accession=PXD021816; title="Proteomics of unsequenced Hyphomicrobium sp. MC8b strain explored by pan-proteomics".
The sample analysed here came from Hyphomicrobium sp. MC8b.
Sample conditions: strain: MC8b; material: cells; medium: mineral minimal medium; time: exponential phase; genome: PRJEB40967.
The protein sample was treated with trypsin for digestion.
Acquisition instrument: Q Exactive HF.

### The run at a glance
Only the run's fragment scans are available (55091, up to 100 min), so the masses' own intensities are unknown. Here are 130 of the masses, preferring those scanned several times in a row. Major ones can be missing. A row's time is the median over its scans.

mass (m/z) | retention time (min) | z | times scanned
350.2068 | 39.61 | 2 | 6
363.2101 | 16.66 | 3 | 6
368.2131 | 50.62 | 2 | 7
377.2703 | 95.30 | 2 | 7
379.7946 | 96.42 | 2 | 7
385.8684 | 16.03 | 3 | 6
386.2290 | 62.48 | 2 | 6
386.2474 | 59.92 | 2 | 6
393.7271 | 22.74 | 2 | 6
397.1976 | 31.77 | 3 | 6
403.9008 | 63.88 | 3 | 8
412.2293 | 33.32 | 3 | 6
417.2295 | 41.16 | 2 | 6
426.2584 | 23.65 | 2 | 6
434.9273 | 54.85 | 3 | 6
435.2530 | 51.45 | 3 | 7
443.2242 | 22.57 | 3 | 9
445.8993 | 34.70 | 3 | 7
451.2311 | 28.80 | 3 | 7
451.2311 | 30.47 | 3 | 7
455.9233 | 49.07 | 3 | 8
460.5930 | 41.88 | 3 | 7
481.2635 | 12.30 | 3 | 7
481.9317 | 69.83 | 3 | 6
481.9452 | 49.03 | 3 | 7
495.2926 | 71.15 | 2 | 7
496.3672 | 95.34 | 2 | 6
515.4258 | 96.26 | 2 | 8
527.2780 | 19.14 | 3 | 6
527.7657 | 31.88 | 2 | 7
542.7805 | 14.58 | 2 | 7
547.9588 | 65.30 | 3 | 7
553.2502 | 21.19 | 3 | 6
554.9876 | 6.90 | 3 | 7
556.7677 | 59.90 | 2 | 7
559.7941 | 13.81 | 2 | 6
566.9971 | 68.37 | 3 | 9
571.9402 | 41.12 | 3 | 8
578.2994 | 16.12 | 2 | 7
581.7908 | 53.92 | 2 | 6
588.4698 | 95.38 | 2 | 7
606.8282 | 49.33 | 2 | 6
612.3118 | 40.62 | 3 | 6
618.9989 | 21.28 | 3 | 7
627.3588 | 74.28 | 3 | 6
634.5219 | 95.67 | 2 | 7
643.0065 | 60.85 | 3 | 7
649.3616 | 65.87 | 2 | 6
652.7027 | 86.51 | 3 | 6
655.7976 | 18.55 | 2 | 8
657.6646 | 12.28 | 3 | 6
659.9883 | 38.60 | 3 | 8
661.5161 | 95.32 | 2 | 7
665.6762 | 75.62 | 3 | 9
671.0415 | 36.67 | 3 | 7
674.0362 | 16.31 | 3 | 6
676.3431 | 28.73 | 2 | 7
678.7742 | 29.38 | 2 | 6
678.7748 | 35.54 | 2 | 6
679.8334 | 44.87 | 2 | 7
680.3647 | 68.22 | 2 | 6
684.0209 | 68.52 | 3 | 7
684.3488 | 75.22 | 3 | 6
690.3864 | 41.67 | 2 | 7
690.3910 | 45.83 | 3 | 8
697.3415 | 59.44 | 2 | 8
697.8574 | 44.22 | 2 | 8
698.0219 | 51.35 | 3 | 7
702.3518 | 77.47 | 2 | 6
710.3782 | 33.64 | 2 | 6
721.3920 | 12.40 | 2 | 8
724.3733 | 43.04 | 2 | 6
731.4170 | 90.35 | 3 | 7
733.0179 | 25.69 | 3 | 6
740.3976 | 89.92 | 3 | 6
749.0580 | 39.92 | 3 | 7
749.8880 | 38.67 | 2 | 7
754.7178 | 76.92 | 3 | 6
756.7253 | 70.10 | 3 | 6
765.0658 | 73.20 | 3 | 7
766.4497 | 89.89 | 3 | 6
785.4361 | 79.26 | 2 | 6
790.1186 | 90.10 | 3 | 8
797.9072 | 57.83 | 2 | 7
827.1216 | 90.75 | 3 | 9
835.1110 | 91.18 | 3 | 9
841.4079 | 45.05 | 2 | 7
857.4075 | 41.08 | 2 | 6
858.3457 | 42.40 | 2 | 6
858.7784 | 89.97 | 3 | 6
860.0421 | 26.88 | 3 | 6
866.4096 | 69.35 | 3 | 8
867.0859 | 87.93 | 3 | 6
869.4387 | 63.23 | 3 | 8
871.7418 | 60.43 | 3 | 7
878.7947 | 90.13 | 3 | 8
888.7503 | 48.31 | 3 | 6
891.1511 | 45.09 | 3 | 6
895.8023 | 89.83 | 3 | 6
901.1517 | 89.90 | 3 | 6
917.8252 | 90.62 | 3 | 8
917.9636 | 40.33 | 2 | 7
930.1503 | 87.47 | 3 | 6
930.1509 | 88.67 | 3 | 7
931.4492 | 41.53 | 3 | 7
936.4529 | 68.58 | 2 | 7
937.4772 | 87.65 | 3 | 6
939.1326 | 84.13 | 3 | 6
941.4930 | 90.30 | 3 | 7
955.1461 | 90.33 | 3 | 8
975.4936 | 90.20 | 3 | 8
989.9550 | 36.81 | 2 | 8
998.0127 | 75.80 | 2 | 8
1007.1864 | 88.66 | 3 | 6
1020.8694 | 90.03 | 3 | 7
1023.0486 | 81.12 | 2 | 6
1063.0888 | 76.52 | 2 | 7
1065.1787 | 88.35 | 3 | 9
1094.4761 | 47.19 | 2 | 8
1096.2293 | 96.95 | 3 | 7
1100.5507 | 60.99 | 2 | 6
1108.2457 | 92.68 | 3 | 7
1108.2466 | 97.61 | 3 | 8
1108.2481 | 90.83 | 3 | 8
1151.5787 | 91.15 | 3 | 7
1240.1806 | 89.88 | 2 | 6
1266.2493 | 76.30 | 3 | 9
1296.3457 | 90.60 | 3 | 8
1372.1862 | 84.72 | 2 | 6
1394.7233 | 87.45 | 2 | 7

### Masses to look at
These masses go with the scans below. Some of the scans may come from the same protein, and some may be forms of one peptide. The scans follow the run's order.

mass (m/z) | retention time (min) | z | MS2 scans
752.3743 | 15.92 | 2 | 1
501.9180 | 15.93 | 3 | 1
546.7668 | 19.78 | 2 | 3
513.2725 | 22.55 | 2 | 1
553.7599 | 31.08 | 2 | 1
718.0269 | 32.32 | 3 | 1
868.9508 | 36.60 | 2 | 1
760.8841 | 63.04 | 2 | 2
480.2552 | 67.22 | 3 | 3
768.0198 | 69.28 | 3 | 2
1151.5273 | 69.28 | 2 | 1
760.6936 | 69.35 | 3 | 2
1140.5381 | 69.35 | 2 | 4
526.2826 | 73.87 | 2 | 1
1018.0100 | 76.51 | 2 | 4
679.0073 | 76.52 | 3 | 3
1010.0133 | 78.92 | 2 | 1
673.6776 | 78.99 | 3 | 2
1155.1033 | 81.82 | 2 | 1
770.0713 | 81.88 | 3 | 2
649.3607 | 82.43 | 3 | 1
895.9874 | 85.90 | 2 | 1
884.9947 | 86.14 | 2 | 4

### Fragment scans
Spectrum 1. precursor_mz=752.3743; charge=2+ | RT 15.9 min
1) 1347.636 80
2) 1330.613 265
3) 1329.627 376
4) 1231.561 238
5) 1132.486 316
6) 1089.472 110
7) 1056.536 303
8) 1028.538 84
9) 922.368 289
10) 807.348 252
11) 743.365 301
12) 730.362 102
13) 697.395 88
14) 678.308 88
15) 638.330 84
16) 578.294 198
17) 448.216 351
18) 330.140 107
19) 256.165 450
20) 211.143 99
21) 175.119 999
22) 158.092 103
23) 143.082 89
Fragment matches: 175.119: y1, 448.216: y4, 678.308: y6, 807.348: y7, 922.368: y8, 143.082: b2, 256.165: b3, 697.395: b7, 1056.536: b10, 1329.627: b13, 158.092: y1-NH3, 330.140: y3-NH3, 1132.486: y10-NH3, 1231.561: y11-NH3, 1028.538: a10, 743.365: precursor-H2O++
Best candidate: AAIVARDETETGDR
Match probability: 0.99

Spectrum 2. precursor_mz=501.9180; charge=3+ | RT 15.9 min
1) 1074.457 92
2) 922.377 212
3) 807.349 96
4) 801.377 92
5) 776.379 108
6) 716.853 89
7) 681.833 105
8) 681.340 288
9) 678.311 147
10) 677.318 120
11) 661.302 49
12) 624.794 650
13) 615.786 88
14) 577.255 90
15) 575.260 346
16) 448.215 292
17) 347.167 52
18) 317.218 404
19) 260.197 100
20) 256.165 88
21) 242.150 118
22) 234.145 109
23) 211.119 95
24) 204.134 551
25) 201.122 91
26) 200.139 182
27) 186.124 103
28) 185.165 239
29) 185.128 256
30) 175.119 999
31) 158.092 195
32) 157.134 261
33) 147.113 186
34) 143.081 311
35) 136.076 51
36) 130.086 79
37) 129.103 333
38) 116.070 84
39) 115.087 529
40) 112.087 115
Same neutral mass as scan 1, at another charge and at about the same time. Shared peaks include scan 1's b2, b3, y1, y4, y6, y7 and y8.
Fragment matches: 175.119: y1, 347.167: y3, 448.215: y4, 577.255: y5, 678.311: y6, 807.349: y7, 922.377: y8, 575.260: y10++, 624.794: y11++, 681.340: y12++, 716.853: y13++, 143.081: b2, 256.165: b3, 158.092: y1-NH3, 615.786: y11-H2O++, 115.087: a2, 157.134: internal AI-CO, 185.128: internal AI, 112.087: Imm-R-NH3
Best candidate: AAIVARDETETGDR
Match probability: 0.99

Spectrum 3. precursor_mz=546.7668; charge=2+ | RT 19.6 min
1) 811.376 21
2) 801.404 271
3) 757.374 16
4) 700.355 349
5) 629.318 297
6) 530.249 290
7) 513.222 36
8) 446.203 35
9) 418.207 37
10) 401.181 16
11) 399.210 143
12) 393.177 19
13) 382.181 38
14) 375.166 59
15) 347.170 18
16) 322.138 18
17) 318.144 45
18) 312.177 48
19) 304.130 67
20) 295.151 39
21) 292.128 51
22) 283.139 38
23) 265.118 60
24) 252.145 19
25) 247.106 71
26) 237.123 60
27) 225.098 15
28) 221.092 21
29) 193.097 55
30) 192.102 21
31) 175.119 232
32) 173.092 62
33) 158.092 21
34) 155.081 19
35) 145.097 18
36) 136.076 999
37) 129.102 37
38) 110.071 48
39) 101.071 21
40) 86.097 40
Fragment matches: 175.119: y1, 312.177: y2, 399.210: y3, 530.249: y4, 629.318: y5, 700.355: y6, 801.404: y7, 292.128: b3, 393.177: b4, 158.092: y1-NH3, 295.151: y2-NH3, 382.181: y3-NH3, 513.222: y4-NH3, 375.166: b4-H2O, 446.203: b5-H2O, 101.071: a2, 145.097: internal TA-CO, 155.081: internal TA-H2O, 173.092: internal TA, 193.097: internal GY-CO, 221.092: internal GY, 225.098: internal SH, 237.123: internal YT-CO, 247.106: internal YT-H2O, 265.118: internal YT, 304.130: internal GYT-H2O, 322.138: internal GYT, 110.071: Imm-H, 136.076: Imm-Y
Best candidate: AGYTAVMSHR
Match probability: 0.99

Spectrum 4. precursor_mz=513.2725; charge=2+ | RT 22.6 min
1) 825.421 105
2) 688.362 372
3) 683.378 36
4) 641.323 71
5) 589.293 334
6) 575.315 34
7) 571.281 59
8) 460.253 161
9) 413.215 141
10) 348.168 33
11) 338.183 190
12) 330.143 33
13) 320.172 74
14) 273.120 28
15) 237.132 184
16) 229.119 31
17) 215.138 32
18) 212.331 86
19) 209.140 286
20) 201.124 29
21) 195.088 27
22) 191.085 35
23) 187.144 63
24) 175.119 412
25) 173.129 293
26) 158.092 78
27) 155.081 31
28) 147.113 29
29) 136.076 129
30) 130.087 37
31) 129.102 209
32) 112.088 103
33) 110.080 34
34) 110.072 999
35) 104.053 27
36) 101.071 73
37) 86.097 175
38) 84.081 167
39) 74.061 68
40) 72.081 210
Fragment matches: 175.119: y1, 460.253: y4, 589.293: y5, 688.362: y6, 825.421: y7, 413.215: y7++, 201.124: b2, 338.183: b3, 158.092: y1-NH3, 273.120: y2-NH3, 330.143: y3-NH3, 571.281: y5-H2O, 320.172: b3-H2O, 74.061: a1, 173.129: a2, 209.140: internal VH-CO, 229.119: internal VE, 237.132: internal VH, 72.081: Imm-V, 86.097: Imm-L/I, 110.072: Imm-H, 112.088: Imm-R-NH3
Best candidate: TVHVELGDR
Match probability: 0.99

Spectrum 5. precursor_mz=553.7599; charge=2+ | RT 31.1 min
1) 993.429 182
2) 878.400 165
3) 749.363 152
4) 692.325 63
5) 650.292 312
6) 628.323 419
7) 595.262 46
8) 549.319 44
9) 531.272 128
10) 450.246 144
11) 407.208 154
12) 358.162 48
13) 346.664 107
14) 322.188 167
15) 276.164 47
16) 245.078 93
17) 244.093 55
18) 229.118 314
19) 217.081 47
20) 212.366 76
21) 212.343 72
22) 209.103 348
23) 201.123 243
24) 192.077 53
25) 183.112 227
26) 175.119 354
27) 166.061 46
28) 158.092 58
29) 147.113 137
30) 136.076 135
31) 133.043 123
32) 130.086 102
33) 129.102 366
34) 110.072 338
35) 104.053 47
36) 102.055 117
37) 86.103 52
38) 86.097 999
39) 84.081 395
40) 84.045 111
Fragment matches: 175.119: y1, 276.164: y2, 407.208: y3, 650.292: y5, 749.363: y6, 878.400: y7, 993.429: y8, 229.118: b2, 358.162: b3, 158.092: y1-NH3, 201.123: a2, 217.081: internal DE-CO, 244.093: internal NE, 245.078: internal DE, 84.045: Imm-E-H2O, 86.097: Imm-L/I, 102.055: Imm-E, 104.053: Imm-M
Best candidate: IDEVNEMTR
Match probability: 0.65
Not ruled out: LDEVNEMTR (prob. 0.30)
I/L variants: identical fragment masses.

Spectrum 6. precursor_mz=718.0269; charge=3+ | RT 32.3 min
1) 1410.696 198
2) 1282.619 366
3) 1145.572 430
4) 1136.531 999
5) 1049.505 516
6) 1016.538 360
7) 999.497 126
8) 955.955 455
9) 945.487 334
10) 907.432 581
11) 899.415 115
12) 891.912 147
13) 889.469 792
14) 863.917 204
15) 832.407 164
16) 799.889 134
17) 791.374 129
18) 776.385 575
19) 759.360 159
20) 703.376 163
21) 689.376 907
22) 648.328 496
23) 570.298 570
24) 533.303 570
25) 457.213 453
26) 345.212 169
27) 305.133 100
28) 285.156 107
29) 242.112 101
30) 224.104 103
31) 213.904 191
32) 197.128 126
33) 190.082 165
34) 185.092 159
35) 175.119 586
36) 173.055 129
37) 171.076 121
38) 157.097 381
Fragment matches: 703.376: y6, 832.407: y7, 945.487: y8, 1016.538: y9, 1145.572: y10, 1282.619: y11, 1410.696: y13, 799.889: y15++, 863.917: y17++, 907.432: y18++, 955.955: y19++, 1136.531: b13, 999.497: y9-NH3, 791.374: y15-NH3++, 224.104: internal PSG-H2O, 242.112: internal PSG
Best candidate: AAVPSGASTGAHEAIELRDGDK
Match probability: 0.99

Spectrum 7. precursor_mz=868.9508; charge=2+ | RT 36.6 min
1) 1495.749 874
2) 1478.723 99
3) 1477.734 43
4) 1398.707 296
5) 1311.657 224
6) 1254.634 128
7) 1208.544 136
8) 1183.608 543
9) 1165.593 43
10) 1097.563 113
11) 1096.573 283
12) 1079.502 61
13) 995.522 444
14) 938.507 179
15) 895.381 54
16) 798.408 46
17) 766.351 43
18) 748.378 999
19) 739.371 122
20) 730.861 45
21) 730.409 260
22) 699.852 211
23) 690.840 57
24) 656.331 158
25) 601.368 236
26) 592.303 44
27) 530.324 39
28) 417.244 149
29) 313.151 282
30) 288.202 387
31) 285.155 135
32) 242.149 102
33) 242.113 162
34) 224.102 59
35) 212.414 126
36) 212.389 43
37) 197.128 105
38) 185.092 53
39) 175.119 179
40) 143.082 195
Compared with scan 6, the neutral mass is about 415.17 Da lighter. Moved by the same mass: scan 6's y6 to 288.202 (y2 here), y7 to 417.244 (y3 here), y8 to 530.324 (y4 here), y9 to 601.368 (y5 here), y10 to 730.409 (y6 here).
Fragment matches: 175.119: y1, 288.202: y2, 417.244: y3, 530.324: y4, 601.368: y5, 730.409: y6, 938.507: y8, 995.522: y9, 1096.573: y10, 1183.608: y11, 592.303: y11++, 1254.634: y12, 1311.657: y13, 656.331: y13++, 1398.707: y14, 699.852: y14++, 1495.749: y15, 748.378: y15++, 143.082: b2, 242.149: b3, 1165.593: y11-H2O, 690.840: y14-H2O++, 1477.734: y15-H2O, 1478.723: y15-NH3, 739.371: y15-H2O++, 185.092: internal PS, 197.128: internal VP, 224.102: internal PSG-H2O, 242.113: internal PSG, 313.151: internal PSGA
Best candidate: AAVPSGASTGAHEAIELR
Match probability: 0.99

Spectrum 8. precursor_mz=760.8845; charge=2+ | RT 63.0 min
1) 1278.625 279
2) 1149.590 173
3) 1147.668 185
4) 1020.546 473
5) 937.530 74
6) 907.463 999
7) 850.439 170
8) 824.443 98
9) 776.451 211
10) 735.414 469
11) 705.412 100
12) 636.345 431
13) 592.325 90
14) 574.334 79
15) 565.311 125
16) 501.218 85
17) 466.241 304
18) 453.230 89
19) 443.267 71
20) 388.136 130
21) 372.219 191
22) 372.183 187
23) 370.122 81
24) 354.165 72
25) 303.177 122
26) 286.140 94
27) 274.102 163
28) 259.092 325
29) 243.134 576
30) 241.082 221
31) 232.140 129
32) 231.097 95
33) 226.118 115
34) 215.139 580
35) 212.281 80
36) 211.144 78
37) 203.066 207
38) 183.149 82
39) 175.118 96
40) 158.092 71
Fragment matches: 175.118: y1, 232.140: y2, 303.177: y3, 466.241: y4, 565.311: y5, 636.345: y6, 735.414: y7, 850.439: y8, 907.463: y9, 1020.546: y10, 1149.590: y11, 1278.625: y12, 243.134: b2, 501.218: b4, 158.092: y1-NH3, 354.165: b3-H2O, 215.139: a2, 231.097: internal EE-CO, 241.082: internal EE-H2O, 259.092: internal EE, 286.140: internal LGD, 370.122: internal EEE-H2O, 388.136: internal EEE
Best candidate: IEEELGDVAVYAGR
Match probability: 0.99
Probable co-eluting peptide: SDATPILHMLAPQK, 2+, precursor 761.41. Ions: 203.066: b2, 274.102: b3, 824.443: y7, 937.530: y8, 1147.668: y10

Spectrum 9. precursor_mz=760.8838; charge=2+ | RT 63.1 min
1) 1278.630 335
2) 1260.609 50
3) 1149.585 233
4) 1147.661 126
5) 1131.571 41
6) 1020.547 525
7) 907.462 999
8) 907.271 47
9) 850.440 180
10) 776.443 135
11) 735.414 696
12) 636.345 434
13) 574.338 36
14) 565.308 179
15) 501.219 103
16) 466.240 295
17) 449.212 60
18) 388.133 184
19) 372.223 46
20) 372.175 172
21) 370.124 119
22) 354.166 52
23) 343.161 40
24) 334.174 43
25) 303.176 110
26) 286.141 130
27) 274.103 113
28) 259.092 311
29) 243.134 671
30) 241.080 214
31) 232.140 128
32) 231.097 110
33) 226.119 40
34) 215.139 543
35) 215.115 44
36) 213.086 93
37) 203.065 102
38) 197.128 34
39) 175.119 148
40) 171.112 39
The same precursor as scan 8 and at about the same time. Shared peaks include scan 8's y5, y6, y7, y8, y9, y10, y11 and y12.
Fragment matches: 175.119: y1, 232.140: y2, 303.176: y3, 466.240: y4, 565.308: y5, 636.345: y6, 735.414: y7, 850.440: y8, 907.462: y9, 1020.547: y10, 1149.585: y11, 1278.630: y12, 243.134: b2, 372.175: b3, 501.219: b4, 215.115: y2-NH3, 449.212: y4-NH3, 1131.571: y11-H2O, 1260.609: y12-H2O, 354.166: b3-H2O, 215.139: a2, 171.112: internal LG, 231.097: internal EE-CO, 241.080: internal EE-H2O, 259.092: internal EE, 286.141: internal LGD, 334.174: internal AVY, 343.161: internal GDVA, 370.124: internal EEE-H2O, 388.133: internal EEE
Best candidate: IEEELGDVAVYAGR
Match probability: 0.99

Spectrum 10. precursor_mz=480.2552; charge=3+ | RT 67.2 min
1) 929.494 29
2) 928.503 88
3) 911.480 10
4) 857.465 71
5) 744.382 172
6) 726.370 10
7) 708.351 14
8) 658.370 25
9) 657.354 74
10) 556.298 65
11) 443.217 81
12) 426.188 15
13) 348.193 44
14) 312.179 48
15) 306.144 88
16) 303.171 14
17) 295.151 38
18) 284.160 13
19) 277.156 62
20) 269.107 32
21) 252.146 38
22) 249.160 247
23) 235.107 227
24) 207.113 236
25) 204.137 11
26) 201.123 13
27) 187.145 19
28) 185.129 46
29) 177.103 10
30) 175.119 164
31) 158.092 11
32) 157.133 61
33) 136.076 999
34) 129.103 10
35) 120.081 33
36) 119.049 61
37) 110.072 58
Fragment matches: 175.119: y1, 312.179: y2, 443.217: y3, 556.298: y4, 657.354: y5, 744.382: y6, 857.465: y7, 928.503: y8, 277.156: b2, 348.193: b3, 158.092: y1-NH3, 295.151: y2-NH3, 426.188: y3-NH3, 726.370: y6-H2O, 911.480: y8-NH3, 249.160: a2, 157.133: internal LA-CO, 185.129: internal LA, 201.123: internal LS, 207.113: internal AY-CO, 235.107: internal AY, 269.107: internal MH, 306.144: internal AYA, 110.072: Imm-H, 136.076: Imm-Y
Best candidate: YLAYALSTIMHR
Match probability: 0.99

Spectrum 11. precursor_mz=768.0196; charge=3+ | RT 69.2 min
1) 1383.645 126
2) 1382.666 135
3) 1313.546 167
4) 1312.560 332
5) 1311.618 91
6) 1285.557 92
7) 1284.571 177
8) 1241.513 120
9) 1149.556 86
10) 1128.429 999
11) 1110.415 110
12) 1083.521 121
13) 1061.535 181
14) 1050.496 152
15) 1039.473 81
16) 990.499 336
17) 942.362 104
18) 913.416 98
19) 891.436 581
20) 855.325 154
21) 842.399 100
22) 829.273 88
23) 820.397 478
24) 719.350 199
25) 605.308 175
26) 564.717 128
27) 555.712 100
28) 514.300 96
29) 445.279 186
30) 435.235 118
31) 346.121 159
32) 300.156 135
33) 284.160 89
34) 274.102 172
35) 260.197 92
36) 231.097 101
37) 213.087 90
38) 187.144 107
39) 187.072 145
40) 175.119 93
Fragment matches: 260.197: y2, 445.279: y4, 605.308: y5, 719.350: y6, 820.397: y7, 891.436: y8, 990.499: y9, 1061.535: y10, 274.102: b3, 829.273: b8, 942.362: b9, 1128.429: b11, 1241.513: b12, 1312.560: b13, 1110.415: b11-H2O, 187.072: internal GE, 213.087: internal ET-H2O, 231.097: internal ET, 300.156: internal IAD
Best candidate: SGETEDSTIADLAVATNC[Carbamidomethyl]GQIK with a sodium ion in place of a proton (+21.982 Da); the site is not settled
Match probability: 0.90

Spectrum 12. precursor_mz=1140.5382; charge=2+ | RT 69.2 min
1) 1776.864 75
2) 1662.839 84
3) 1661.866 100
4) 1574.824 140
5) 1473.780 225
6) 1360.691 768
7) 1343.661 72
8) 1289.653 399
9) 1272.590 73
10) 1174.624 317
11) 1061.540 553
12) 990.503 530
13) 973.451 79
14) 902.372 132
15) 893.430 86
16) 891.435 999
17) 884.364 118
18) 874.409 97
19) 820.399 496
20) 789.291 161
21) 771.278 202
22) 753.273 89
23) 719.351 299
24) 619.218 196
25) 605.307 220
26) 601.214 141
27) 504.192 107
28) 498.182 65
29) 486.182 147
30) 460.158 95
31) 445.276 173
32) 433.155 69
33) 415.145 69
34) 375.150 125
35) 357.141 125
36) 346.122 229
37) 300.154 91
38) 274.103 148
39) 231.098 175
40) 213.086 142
Against scan 11, this peptide measures about 21.98 Da lighter. Shared peaks include that scan's b3, y4, y5, y6, y7, y8, y9 and y10.
Fragment matches: 445.276: y4, 605.307: y5, 719.351: y6, 820.399: y7, 891.435: y8, 990.503: y9, 1061.540: y10, 1174.624: y11, 1289.653: y12, 1360.691: y13, 1473.780: y14, 1574.824: y15, 1661.866: y16, 1776.864: y17, 274.103: b3, 375.150: b4, 504.192: b5, 619.218: b6, 874.409: y8-NH3, 1343.661: y13-NH3, 357.141: b4-H2O, 486.182: b5-H2O, 601.214: b6-H2O, 789.291: b8-H2O, 902.372: b9-H2O, 213.086: internal ET-H2O, 231.098: internal ET, 300.154: internal IAD, 346.122: internal TED, 433.155: internal TEDS, 460.158: internal NC[Carbamidomethyl]GQ
Best candidate: SGETEDSTIADLAVATNC[Carbamidomethyl]GQIK
Match probability: 0.99

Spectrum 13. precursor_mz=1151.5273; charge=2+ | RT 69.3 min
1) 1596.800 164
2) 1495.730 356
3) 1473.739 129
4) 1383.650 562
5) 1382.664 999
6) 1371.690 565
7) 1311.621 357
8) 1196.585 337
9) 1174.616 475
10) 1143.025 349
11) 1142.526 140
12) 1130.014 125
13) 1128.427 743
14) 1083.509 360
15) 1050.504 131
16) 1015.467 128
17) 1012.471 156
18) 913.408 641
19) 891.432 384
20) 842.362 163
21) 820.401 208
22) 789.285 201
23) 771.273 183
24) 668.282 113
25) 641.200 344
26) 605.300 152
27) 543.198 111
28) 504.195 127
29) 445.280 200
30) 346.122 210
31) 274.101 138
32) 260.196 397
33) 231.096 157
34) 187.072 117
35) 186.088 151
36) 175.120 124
Fragment matches: no ion series assigned
Best candidate: unidentified

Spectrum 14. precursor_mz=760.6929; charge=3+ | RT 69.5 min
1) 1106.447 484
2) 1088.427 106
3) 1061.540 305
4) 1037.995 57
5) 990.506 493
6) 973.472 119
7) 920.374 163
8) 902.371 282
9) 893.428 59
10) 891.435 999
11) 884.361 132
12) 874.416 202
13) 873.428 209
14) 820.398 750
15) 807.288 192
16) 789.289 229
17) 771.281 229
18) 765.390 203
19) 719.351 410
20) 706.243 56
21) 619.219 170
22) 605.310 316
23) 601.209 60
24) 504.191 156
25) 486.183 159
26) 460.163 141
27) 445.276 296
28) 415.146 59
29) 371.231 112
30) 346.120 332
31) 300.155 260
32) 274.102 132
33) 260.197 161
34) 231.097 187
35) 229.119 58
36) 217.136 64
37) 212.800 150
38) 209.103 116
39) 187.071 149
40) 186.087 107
Same neutral mass as scan 12, in a different charge state and at about the same time. The peaks in common include that scan's b6, y4, y5, y6, y7, y8, y9 and y10.
Fragment matches: 260.197: y2, 445.276: y4, 605.310: y5, 719.351: y6, 820.398: y7, 891.435: y8, 990.506: y9, 1061.540: y10, 274.102: b3, 504.191: b5, 619.219: b6, 706.243: b7, 920.374: b9, 1106.447: b11, 371.231: y3-NH3, 873.428: y8-H2O, 874.416: y8-NH3, 973.472: y9-NH3, 486.183: b5-H2O, 601.209: b6-H2O, 789.289: b8-H2O, 902.371: b9-H2O, 1088.427: b11-H2O, 186.087: internal GQ, 187.071: internal GE, 229.119: internal DL, 231.097: internal ET, 300.155: internal IAD, 346.120: internal C[Carbamidomethyl]GQ, 460.163: internal NC[Carbamidomethyl]GQ
Best candidate: SGETEDSTIADLAVATNC[Carbamidomethyl]GQIK
Match probability: 0.99

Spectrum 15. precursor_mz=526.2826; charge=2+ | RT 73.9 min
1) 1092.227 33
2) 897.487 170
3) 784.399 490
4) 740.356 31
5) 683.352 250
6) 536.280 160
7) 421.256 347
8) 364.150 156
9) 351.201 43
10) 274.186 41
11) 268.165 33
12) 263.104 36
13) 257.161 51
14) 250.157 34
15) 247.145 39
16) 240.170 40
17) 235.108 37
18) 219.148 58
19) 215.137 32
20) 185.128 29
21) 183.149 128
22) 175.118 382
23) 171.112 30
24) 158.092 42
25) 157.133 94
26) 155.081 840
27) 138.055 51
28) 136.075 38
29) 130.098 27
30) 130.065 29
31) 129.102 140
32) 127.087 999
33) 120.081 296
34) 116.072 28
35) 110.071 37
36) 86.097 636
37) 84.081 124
Fragment matches: 175.118: y1, 274.186: y2, 421.256: y3, 536.280: y4, 683.352: y5, 784.399: y6, 897.487: y7, 155.081: b2, 268.165: b3, 158.092: y1-NH3, 257.161: y2-NH3, 250.157: b3-H2O, 351.201: b4-H2O, 127.087: a2, 240.170: a3, 215.137: internal LT, 219.148: internal FV-CO, 235.108: internal FD-CO, 247.145: internal FV, 263.104: internal FD, 364.150: internal TFD, 86.097: Imm-L/I, 120.081: Imm-F
Best candidate: GPLTFDFVR
Match probability: 0.99

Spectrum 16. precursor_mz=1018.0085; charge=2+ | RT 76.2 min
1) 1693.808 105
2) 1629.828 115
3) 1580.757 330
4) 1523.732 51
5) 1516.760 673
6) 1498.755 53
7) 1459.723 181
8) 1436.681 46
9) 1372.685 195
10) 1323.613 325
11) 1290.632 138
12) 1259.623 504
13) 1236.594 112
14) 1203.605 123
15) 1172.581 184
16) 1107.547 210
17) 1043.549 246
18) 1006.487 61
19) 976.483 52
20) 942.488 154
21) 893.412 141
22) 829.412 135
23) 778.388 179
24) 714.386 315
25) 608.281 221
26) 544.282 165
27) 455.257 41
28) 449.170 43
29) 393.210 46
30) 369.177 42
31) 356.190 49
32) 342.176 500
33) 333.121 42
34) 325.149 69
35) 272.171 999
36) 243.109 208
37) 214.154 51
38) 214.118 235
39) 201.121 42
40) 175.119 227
Fragment matches: 175.119: y1, 608.281: y5, 778.388: y7, 893.412: y8, 1006.487: y9, 1107.547: y10, 1236.594: y11, 1323.613: y12, 1436.681: y13, 1523.732: y14, 1580.757: y15, 214.118: b2, 342.176: b3, 455.257: b4, 544.282: y5-CH4SO, 714.386: y7-CH4SO, 829.412: y8-CH4SO, 1043.549: y10-CH4SO, 1172.581: y11-CH4SO, 1259.623: y12-CH4SO, 1516.760: y15-CH4SO, 325.149: b3-NH3, 356.190: internal NQI
Best candidate: VNQIGSLSETLDAVSM[Oxidation]AQR
Match probability: 0.99

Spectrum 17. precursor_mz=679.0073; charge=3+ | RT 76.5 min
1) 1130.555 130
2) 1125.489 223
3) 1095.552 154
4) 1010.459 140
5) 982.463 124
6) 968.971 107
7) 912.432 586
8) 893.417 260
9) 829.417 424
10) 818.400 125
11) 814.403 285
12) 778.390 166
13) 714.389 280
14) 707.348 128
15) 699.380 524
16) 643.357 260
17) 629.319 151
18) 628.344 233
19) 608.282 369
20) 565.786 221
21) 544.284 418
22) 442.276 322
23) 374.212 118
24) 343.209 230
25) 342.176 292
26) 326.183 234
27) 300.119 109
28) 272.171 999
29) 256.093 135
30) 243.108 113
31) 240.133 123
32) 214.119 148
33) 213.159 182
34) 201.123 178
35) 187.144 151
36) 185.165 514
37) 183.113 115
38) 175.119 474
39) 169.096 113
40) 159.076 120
The same neutral mass as scan 16, in a different charge state and at about the same time. Recurring here: scan 16's b2, b3, y1, y5, y7 and y8.
Fragment matches: 175.119: y1, 374.212: y3, 608.282: y5, 707.348: y6, 778.390: y7, 893.417: y8, 214.119: b2, 342.176: b3, 544.284: y5-CH4SO, 643.357: y6-CH4SO, 714.389: y7-CH4SO, 829.417: y8-CH4SO
Best candidate: VNQIGSLSETLDAVSM[Oxidation]AQR
Match probability: 0.90

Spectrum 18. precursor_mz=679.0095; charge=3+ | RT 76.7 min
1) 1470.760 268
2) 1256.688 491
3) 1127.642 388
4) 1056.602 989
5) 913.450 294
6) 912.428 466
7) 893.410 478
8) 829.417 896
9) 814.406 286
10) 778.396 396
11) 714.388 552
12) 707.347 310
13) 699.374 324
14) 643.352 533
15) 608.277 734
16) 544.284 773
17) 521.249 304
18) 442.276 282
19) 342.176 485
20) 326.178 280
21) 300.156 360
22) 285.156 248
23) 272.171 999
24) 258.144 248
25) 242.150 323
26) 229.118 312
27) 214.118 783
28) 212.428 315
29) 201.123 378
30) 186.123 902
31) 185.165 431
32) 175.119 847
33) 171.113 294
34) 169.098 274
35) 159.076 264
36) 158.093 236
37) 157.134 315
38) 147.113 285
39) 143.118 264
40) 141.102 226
The same neutral mass as scan 16, in a different charge state. Shared peaks include that scan's b2, b3, y1, y5 and y8.
Fragment matches: 175.119: y1, 521.249: y4, 608.277: y5, 707.347: y6, 893.410: y8, 214.118: b2, 342.176: b3, 158.093: y1-NH3, 544.284: y5-CH4SO, 643.352: y6-CH4SO, 714.388: y7-CH4SO, 829.417: y8-CH4SO, 186.123: a2, 258.144: internal IGS, 300.156: internal LDA
Best candidate: VNQIGSLSETLDAVSM[Oxidation]AQR
Match probability: 0.90

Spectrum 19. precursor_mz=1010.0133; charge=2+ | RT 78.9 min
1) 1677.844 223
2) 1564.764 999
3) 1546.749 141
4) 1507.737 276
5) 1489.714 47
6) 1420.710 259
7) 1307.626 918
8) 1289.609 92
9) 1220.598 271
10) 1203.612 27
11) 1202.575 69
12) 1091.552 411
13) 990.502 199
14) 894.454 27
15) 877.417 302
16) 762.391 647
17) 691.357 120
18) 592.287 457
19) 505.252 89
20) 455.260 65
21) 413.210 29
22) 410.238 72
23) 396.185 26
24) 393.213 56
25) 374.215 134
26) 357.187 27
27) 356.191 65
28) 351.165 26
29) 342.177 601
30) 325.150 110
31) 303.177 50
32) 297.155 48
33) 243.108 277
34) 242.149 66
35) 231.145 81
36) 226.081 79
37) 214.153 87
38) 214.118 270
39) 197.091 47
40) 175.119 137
Against scan 17, this peptide measures about 15.99 Da lighter. Shared peaks include scan 17's b2, b3, y1 and y3. Shifted by that mass: that scan's y5 to 592.287, y6 to 691.357, y7 to 762.391, y8 to 877.417.
Fragment matches: 175.119: y1, 303.177: y2, 374.215: y3, 505.252: y4, 592.287: y5, 691.357: y6, 762.391: y7, 877.417: y8, 990.502: y9, 1091.552: y10, 1220.598: y11, 1307.626: y12, 1420.710: y13, 1507.737: y14, 1564.764: y15, 1677.844: y16, 214.118: b2, 342.177: b3, 455.260: b4, 357.187: y3-NH3, 1202.575: y11-H2O, 1289.609: y12-H2O, 1546.749: y15-H2O, 894.454: y17-H2O++, 197.091: b2-NH3, 325.150: b3-NH3, 214.153: internal QI-CO, 242.149: internal QI, 243.108: internal NQ, 356.191: internal NQI
Best candidate: VNQIGSLSETLDAVSMAQR
Match probability: 0.99

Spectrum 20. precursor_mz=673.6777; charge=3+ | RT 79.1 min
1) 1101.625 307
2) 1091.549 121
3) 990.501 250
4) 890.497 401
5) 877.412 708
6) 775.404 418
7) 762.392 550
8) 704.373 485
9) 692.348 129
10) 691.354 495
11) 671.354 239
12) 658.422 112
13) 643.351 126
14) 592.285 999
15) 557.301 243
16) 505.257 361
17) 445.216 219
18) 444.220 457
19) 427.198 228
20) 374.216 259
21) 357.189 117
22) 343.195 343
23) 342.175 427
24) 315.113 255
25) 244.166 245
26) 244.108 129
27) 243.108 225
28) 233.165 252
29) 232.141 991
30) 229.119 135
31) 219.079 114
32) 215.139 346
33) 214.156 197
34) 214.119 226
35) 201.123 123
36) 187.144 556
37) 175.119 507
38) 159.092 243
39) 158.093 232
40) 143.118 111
Same neutral mass as scan 19, in a different charge state and at about the same time. The peaks in common include scan 19's y3, y4, y5, y6, y7, y8, y9 and y10.
Fragment matches: 175.119: y1, 374.216: y3, 505.257: y4, 592.285: y5, 691.354: y6, 762.392: y7, 877.412: y8, 990.501: y9, 1091.549: y10, 214.119: b2, 342.175: b3, 158.093: y1-NH3, 357.189: y3-NH3, 187.144: internal TL-CO, 201.123: internal SL, 215.139: internal TL, 219.079: internal SM, 229.119: internal LD, 243.108: internal NQ
Best candidate: VNQIGSLSETLDAVSMAQR
Match probability: 0.99

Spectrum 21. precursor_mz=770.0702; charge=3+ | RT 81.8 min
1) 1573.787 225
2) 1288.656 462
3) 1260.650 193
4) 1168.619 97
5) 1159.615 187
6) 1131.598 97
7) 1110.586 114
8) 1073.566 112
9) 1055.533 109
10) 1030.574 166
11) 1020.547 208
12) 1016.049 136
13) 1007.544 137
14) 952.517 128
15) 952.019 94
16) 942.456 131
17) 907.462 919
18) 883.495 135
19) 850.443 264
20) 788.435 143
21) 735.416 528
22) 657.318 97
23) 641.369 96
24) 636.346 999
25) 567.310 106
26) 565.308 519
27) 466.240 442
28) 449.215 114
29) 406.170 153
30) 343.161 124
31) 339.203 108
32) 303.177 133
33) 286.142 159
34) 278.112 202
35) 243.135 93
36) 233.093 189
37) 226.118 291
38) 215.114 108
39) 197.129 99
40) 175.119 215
Against scan 8, this peptide measures about 787.43 Da heavier. Shared peaks include that scan's y3, y4, y5, y6, y7, y8, y9 and y10. Moved by the same mass: scan 8's b2 to 1030.574 (b8 here), b4 to 1288.656 (b10 here).
Fragment matches: 175.119: y1, 303.177: y3, 466.240: y4, 565.308: y5, 636.346: y6, 735.416: y7, 850.443: y8, 907.462: y9, 1020.547: y10, 952.019: y17++, 1016.049: y18++, 278.112: b2, 406.170: b3, 788.435: b6, 1030.574: b8, 1159.615: b9, 1288.656: b10, 1573.787: b13, 215.114: y2-NH3, 449.215: y4-NH3, 1007.544: y18-NH3++, 1260.650: a10, 243.135: internal IE, 286.142: internal LGD, 343.161: internal GDVA, 952.517: y17++ isotope
Best candidate: YNQLIRIEEELGDVAVYAGR
Match probability: 0.99

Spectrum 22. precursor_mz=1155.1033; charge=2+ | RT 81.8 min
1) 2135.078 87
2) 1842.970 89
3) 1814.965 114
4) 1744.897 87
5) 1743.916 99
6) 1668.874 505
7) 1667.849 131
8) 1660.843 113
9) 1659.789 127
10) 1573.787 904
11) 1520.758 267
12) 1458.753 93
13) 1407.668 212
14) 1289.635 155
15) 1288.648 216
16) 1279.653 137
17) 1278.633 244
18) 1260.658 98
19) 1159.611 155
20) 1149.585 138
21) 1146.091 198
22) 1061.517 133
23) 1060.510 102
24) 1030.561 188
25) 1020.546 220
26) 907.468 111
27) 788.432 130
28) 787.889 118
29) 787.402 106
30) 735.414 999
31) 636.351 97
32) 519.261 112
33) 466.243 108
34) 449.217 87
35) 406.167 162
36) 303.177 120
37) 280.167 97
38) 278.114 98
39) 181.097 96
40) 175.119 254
Fragment matches: 175.119: y1, 303.177: y3, 466.243: y4, 636.351: y6, 735.414: y7, 907.468: y9, 1020.546: y10, 1149.585: y11, 1278.633: y12, 1407.668: y13, 1520.758: y14, 278.114: b2, 406.167: b3, 519.261: b4, 788.432: b6, 1030.561: b8, 1159.611: b9, 1288.648: b10, 1458.753: b12, 1573.787: b13, 787.402: b13++, 1743.916: b15, 1842.970: b16, 449.217: y4-NH3, 1260.658: a10, 1814.965: a16, 1146.091: precursor-NH3++
Best candidate: YNQLIRIEEELGDVAVYAGR with an M+1 precursor
Match probability: 0.99

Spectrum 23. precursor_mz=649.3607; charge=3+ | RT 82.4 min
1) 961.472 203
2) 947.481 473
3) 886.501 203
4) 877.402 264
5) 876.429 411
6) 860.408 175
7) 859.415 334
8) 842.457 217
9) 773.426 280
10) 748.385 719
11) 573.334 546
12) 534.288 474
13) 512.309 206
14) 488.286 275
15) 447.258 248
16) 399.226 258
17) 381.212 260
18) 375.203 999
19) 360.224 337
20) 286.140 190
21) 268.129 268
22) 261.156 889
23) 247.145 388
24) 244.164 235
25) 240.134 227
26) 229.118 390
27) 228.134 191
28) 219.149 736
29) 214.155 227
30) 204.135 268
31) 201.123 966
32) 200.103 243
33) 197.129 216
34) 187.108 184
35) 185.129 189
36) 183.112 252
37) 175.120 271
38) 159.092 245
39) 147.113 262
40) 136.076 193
Fragment matches: 147.113: y1, 204.135: y2, 261.156: y3, 360.224: y4, 447.258: y5, 534.288: y6, 748.385: y8, 947.481: y10, 247.145: b2, 375.203: b3, 488.286: b4, 773.426: b7, 886.501: b8, 187.108: y2-NH3, 859.415: y9-NH3, 219.149: a2, 183.112: internal SL-H2O, 185.129: internal LA, 200.103: internal AQ, 201.123: internal SL, 228.134: internal VQ, 268.129: internal PTS-H2O, 286.140: internal PTS, 399.226: internal IPTS, 512.309: internal PTSLL
Best candidate: FVQIPTSLLAQVDSSVGGK
Match probability: 0.99

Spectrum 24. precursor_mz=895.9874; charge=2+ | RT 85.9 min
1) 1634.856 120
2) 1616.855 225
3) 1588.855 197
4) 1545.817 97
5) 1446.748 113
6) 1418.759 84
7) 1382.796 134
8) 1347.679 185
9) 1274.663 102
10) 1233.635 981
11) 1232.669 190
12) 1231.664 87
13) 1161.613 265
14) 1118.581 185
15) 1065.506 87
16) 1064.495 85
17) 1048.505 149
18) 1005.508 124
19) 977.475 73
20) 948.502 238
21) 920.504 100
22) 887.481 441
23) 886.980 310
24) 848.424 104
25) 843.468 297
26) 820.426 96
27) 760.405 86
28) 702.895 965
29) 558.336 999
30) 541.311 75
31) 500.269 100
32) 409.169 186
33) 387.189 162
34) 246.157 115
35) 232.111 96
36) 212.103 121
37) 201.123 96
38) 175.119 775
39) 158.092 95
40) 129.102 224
Fragment matches: 175.119: y1, 246.157: y2, 558.336: y5, 843.468: y8, 1382.796: y13, 760.405: y14++, 409.169: b4, 948.502: b9, 1233.635: b12, 1347.679: b13, 1446.748: b14, 1545.817: b15, 1616.855: b16, 158.092: y1-NH3, 541.311: y5-NH3, 920.504: a9, 1418.759: a14, 1588.855: a16, 886.980: precursor-H2O++, 201.123: internal SI, 887.481: precursor-H2O++ isotope
Best candidate: ASIDLLLAEGIDNVVAR and a sodium ion in place of a proton (+21.982 Da), position not fixed by the fragments
Match probability: 0.90

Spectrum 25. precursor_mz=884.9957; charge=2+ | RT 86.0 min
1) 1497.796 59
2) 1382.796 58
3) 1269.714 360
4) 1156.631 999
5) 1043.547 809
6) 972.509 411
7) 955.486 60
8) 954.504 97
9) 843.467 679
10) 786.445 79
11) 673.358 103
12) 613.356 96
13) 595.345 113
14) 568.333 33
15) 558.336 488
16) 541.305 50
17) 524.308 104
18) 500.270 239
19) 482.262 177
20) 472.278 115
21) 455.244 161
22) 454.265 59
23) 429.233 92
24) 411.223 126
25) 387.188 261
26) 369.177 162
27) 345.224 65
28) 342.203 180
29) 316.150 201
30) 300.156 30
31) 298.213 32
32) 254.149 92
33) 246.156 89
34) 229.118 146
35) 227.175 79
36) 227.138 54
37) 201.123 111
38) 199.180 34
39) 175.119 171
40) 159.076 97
Relative to scan 24, this peptide measures about 21.98 Da lighter. Shared peaks include scan 24's y1, y2, y5, y8 and y13. Shifted by that mass: scan 24's b4 to 387.188.
Fragment matches: 175.119: y1, 246.156: y2, 345.224: y3, 558.336: y5, 673.358: y6, 786.445: y7, 843.467: y8, 972.509: y9, 1043.547: y10, 1156.631: y11, 1269.714: y12, 1382.796: y13, 159.076: b2, 387.188: b4, 500.270: b5, 613.356: b6, 541.305: y5-NH3, 954.504: y9-H2O, 955.486: y9-NH3, 254.149: b3-H2O, 369.177: b4-H2O, 482.262: b5-H2O, 595.345: b6-H2O, 472.278: a5, 199.180: internal LL-CO, 201.123: internal SI, 227.175: internal LL, 229.118: internal ID, 298.213: internal LLA, 300.156: internal EGI, 316.150: internal SID, 342.203: internal IDL, 429.233: internal SIDL
Best candidate: ASIDLLLAEGIDNVVAR
Match probability: 0.99

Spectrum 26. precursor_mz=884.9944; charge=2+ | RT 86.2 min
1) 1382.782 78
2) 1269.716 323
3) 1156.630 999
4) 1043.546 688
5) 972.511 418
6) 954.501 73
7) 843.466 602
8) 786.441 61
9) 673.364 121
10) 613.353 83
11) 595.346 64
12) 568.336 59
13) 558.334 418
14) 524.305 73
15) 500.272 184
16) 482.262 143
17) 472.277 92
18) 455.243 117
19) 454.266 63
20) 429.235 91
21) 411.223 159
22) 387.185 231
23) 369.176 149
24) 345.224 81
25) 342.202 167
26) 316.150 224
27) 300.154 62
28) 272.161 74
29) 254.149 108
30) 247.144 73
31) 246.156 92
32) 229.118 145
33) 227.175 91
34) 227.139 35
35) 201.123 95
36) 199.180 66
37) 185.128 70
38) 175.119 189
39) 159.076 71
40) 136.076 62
The same precursor as scan 25 and at about the same time. The peaks in common include that scan's y5, y6, y7, y8, y9, y10, y11 and y12.
Fragment matches: 175.119: y1, 246.156: y2, 345.224: y3, 558.334: y5, 673.364: y6, 786.441: y7, 843.466: y8, 972.511: y9, 1043.546: y10, 1156.630: y11, 1269.716: y12, 159.076: b2, 272.161: b3, 387.185: b4, 500.272: b5, 613.353: b6, 954.501: y9-H2O, 254.149: b3-H2O, 369.176: b4-H2O, 482.262: b5-H2O, 595.346: b6-H2O, 472.277: a5, 185.128: internal LA, 199.180: internal LL-CO, 201.123: internal SI, 227.175: internal LL, 229.118: internal ID, 300.154: internal EGI, 316.150: internal SID, 342.202: internal IDL, 429.235: internal SIDL
Best candidate: ASIDLLLAEGIDNVVAR
Match probability: 0.99

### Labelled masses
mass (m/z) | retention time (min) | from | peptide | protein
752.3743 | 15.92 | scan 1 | AAIVARDETETGDR | aroK
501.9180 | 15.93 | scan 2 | AAIVARDETETGDR | aroK
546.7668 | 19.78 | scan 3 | AGYTAVMSHR | eno
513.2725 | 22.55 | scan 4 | TVHVELGDR | aroK
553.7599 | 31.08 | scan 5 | IDEVNEMTR (I or L uncertain) | parC
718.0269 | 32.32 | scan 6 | AAVPSGASTGAHEAIELRDGDK | eno
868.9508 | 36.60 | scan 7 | AAVPSGASTGAHEAIELR | eno
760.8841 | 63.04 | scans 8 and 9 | IEEELGDVAVYAGR | eno
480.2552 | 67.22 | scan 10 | YLAYALSTIMHR | parC
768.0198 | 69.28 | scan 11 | SGETEDSTIADLAVATNC[Carbamidomethyl]GQIK and a sodium ion in place of a proton (+21.982 Da), position not fixed by the fragments | eno
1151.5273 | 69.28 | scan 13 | unlabelled | -
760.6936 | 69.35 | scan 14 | SGETEDSTIADLAVATNC[Carbamidomethyl]GQIK | eno
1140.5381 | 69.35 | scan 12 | SGETEDSTIADLAVATNC[Carbamidomethyl]GQIK | eno
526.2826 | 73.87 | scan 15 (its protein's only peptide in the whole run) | GPLTFDFVR | Zinc-ribbon domain-containing protein (A0A1I7NS83) (rests on one peptide)
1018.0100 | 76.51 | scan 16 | VNQIGSLSETLDAVSM[Oxidation]AQR | eno
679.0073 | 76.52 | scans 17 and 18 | VNQIGSLSETLDAVSM[Oxidation]AQR | eno
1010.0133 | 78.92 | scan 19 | VNQIGSLSETLDAVSMAQR | eno
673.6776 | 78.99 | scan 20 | VNQIGSLSETLDAVSMAQR | eno
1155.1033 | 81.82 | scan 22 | YNQLIRIEEELGDVAVYAGR with an M+1 precursor | eno
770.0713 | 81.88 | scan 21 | YNQLIRIEEELGDVAVYAGR | eno
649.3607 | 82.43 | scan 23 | FVQIPTSLLAQVDSSVGGK | aroK
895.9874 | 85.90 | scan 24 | ASIDLLLAEGIDNVVAR plus a sodium ion in place of a proton (+21.982 Da), site not determined | -
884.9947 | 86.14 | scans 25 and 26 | ASIDLLLAEGIDNVVAR | -

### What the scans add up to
- Scans 1, 2, 4 and 23: 3 peptides of Multifunctional fusion protein (aroK, A0A1I7NS25, Hyphomicrobium facile). These scans cover residues 253-261, 375-393 and 478-491 of its 618 residues.
- Scans 3, 6, 7, 8, 9, 11, 12, 14, 16, 17, 18, 19, 20, 21 and 22: 7 peptides of Enolase (eno, N0BB93, Hyphomicrobium denitrificans). These scans cover residues 35-56, 338-388 and 401-420 of its 428 residues.
- Scans 5 and 10: 2 peptides of DNA topoisomerase 4 subunit A (parC, A0A1I7NCE9, Hyphomicrobium facile). These scans cover residues 26-37 and 670-678 of its 749 residues.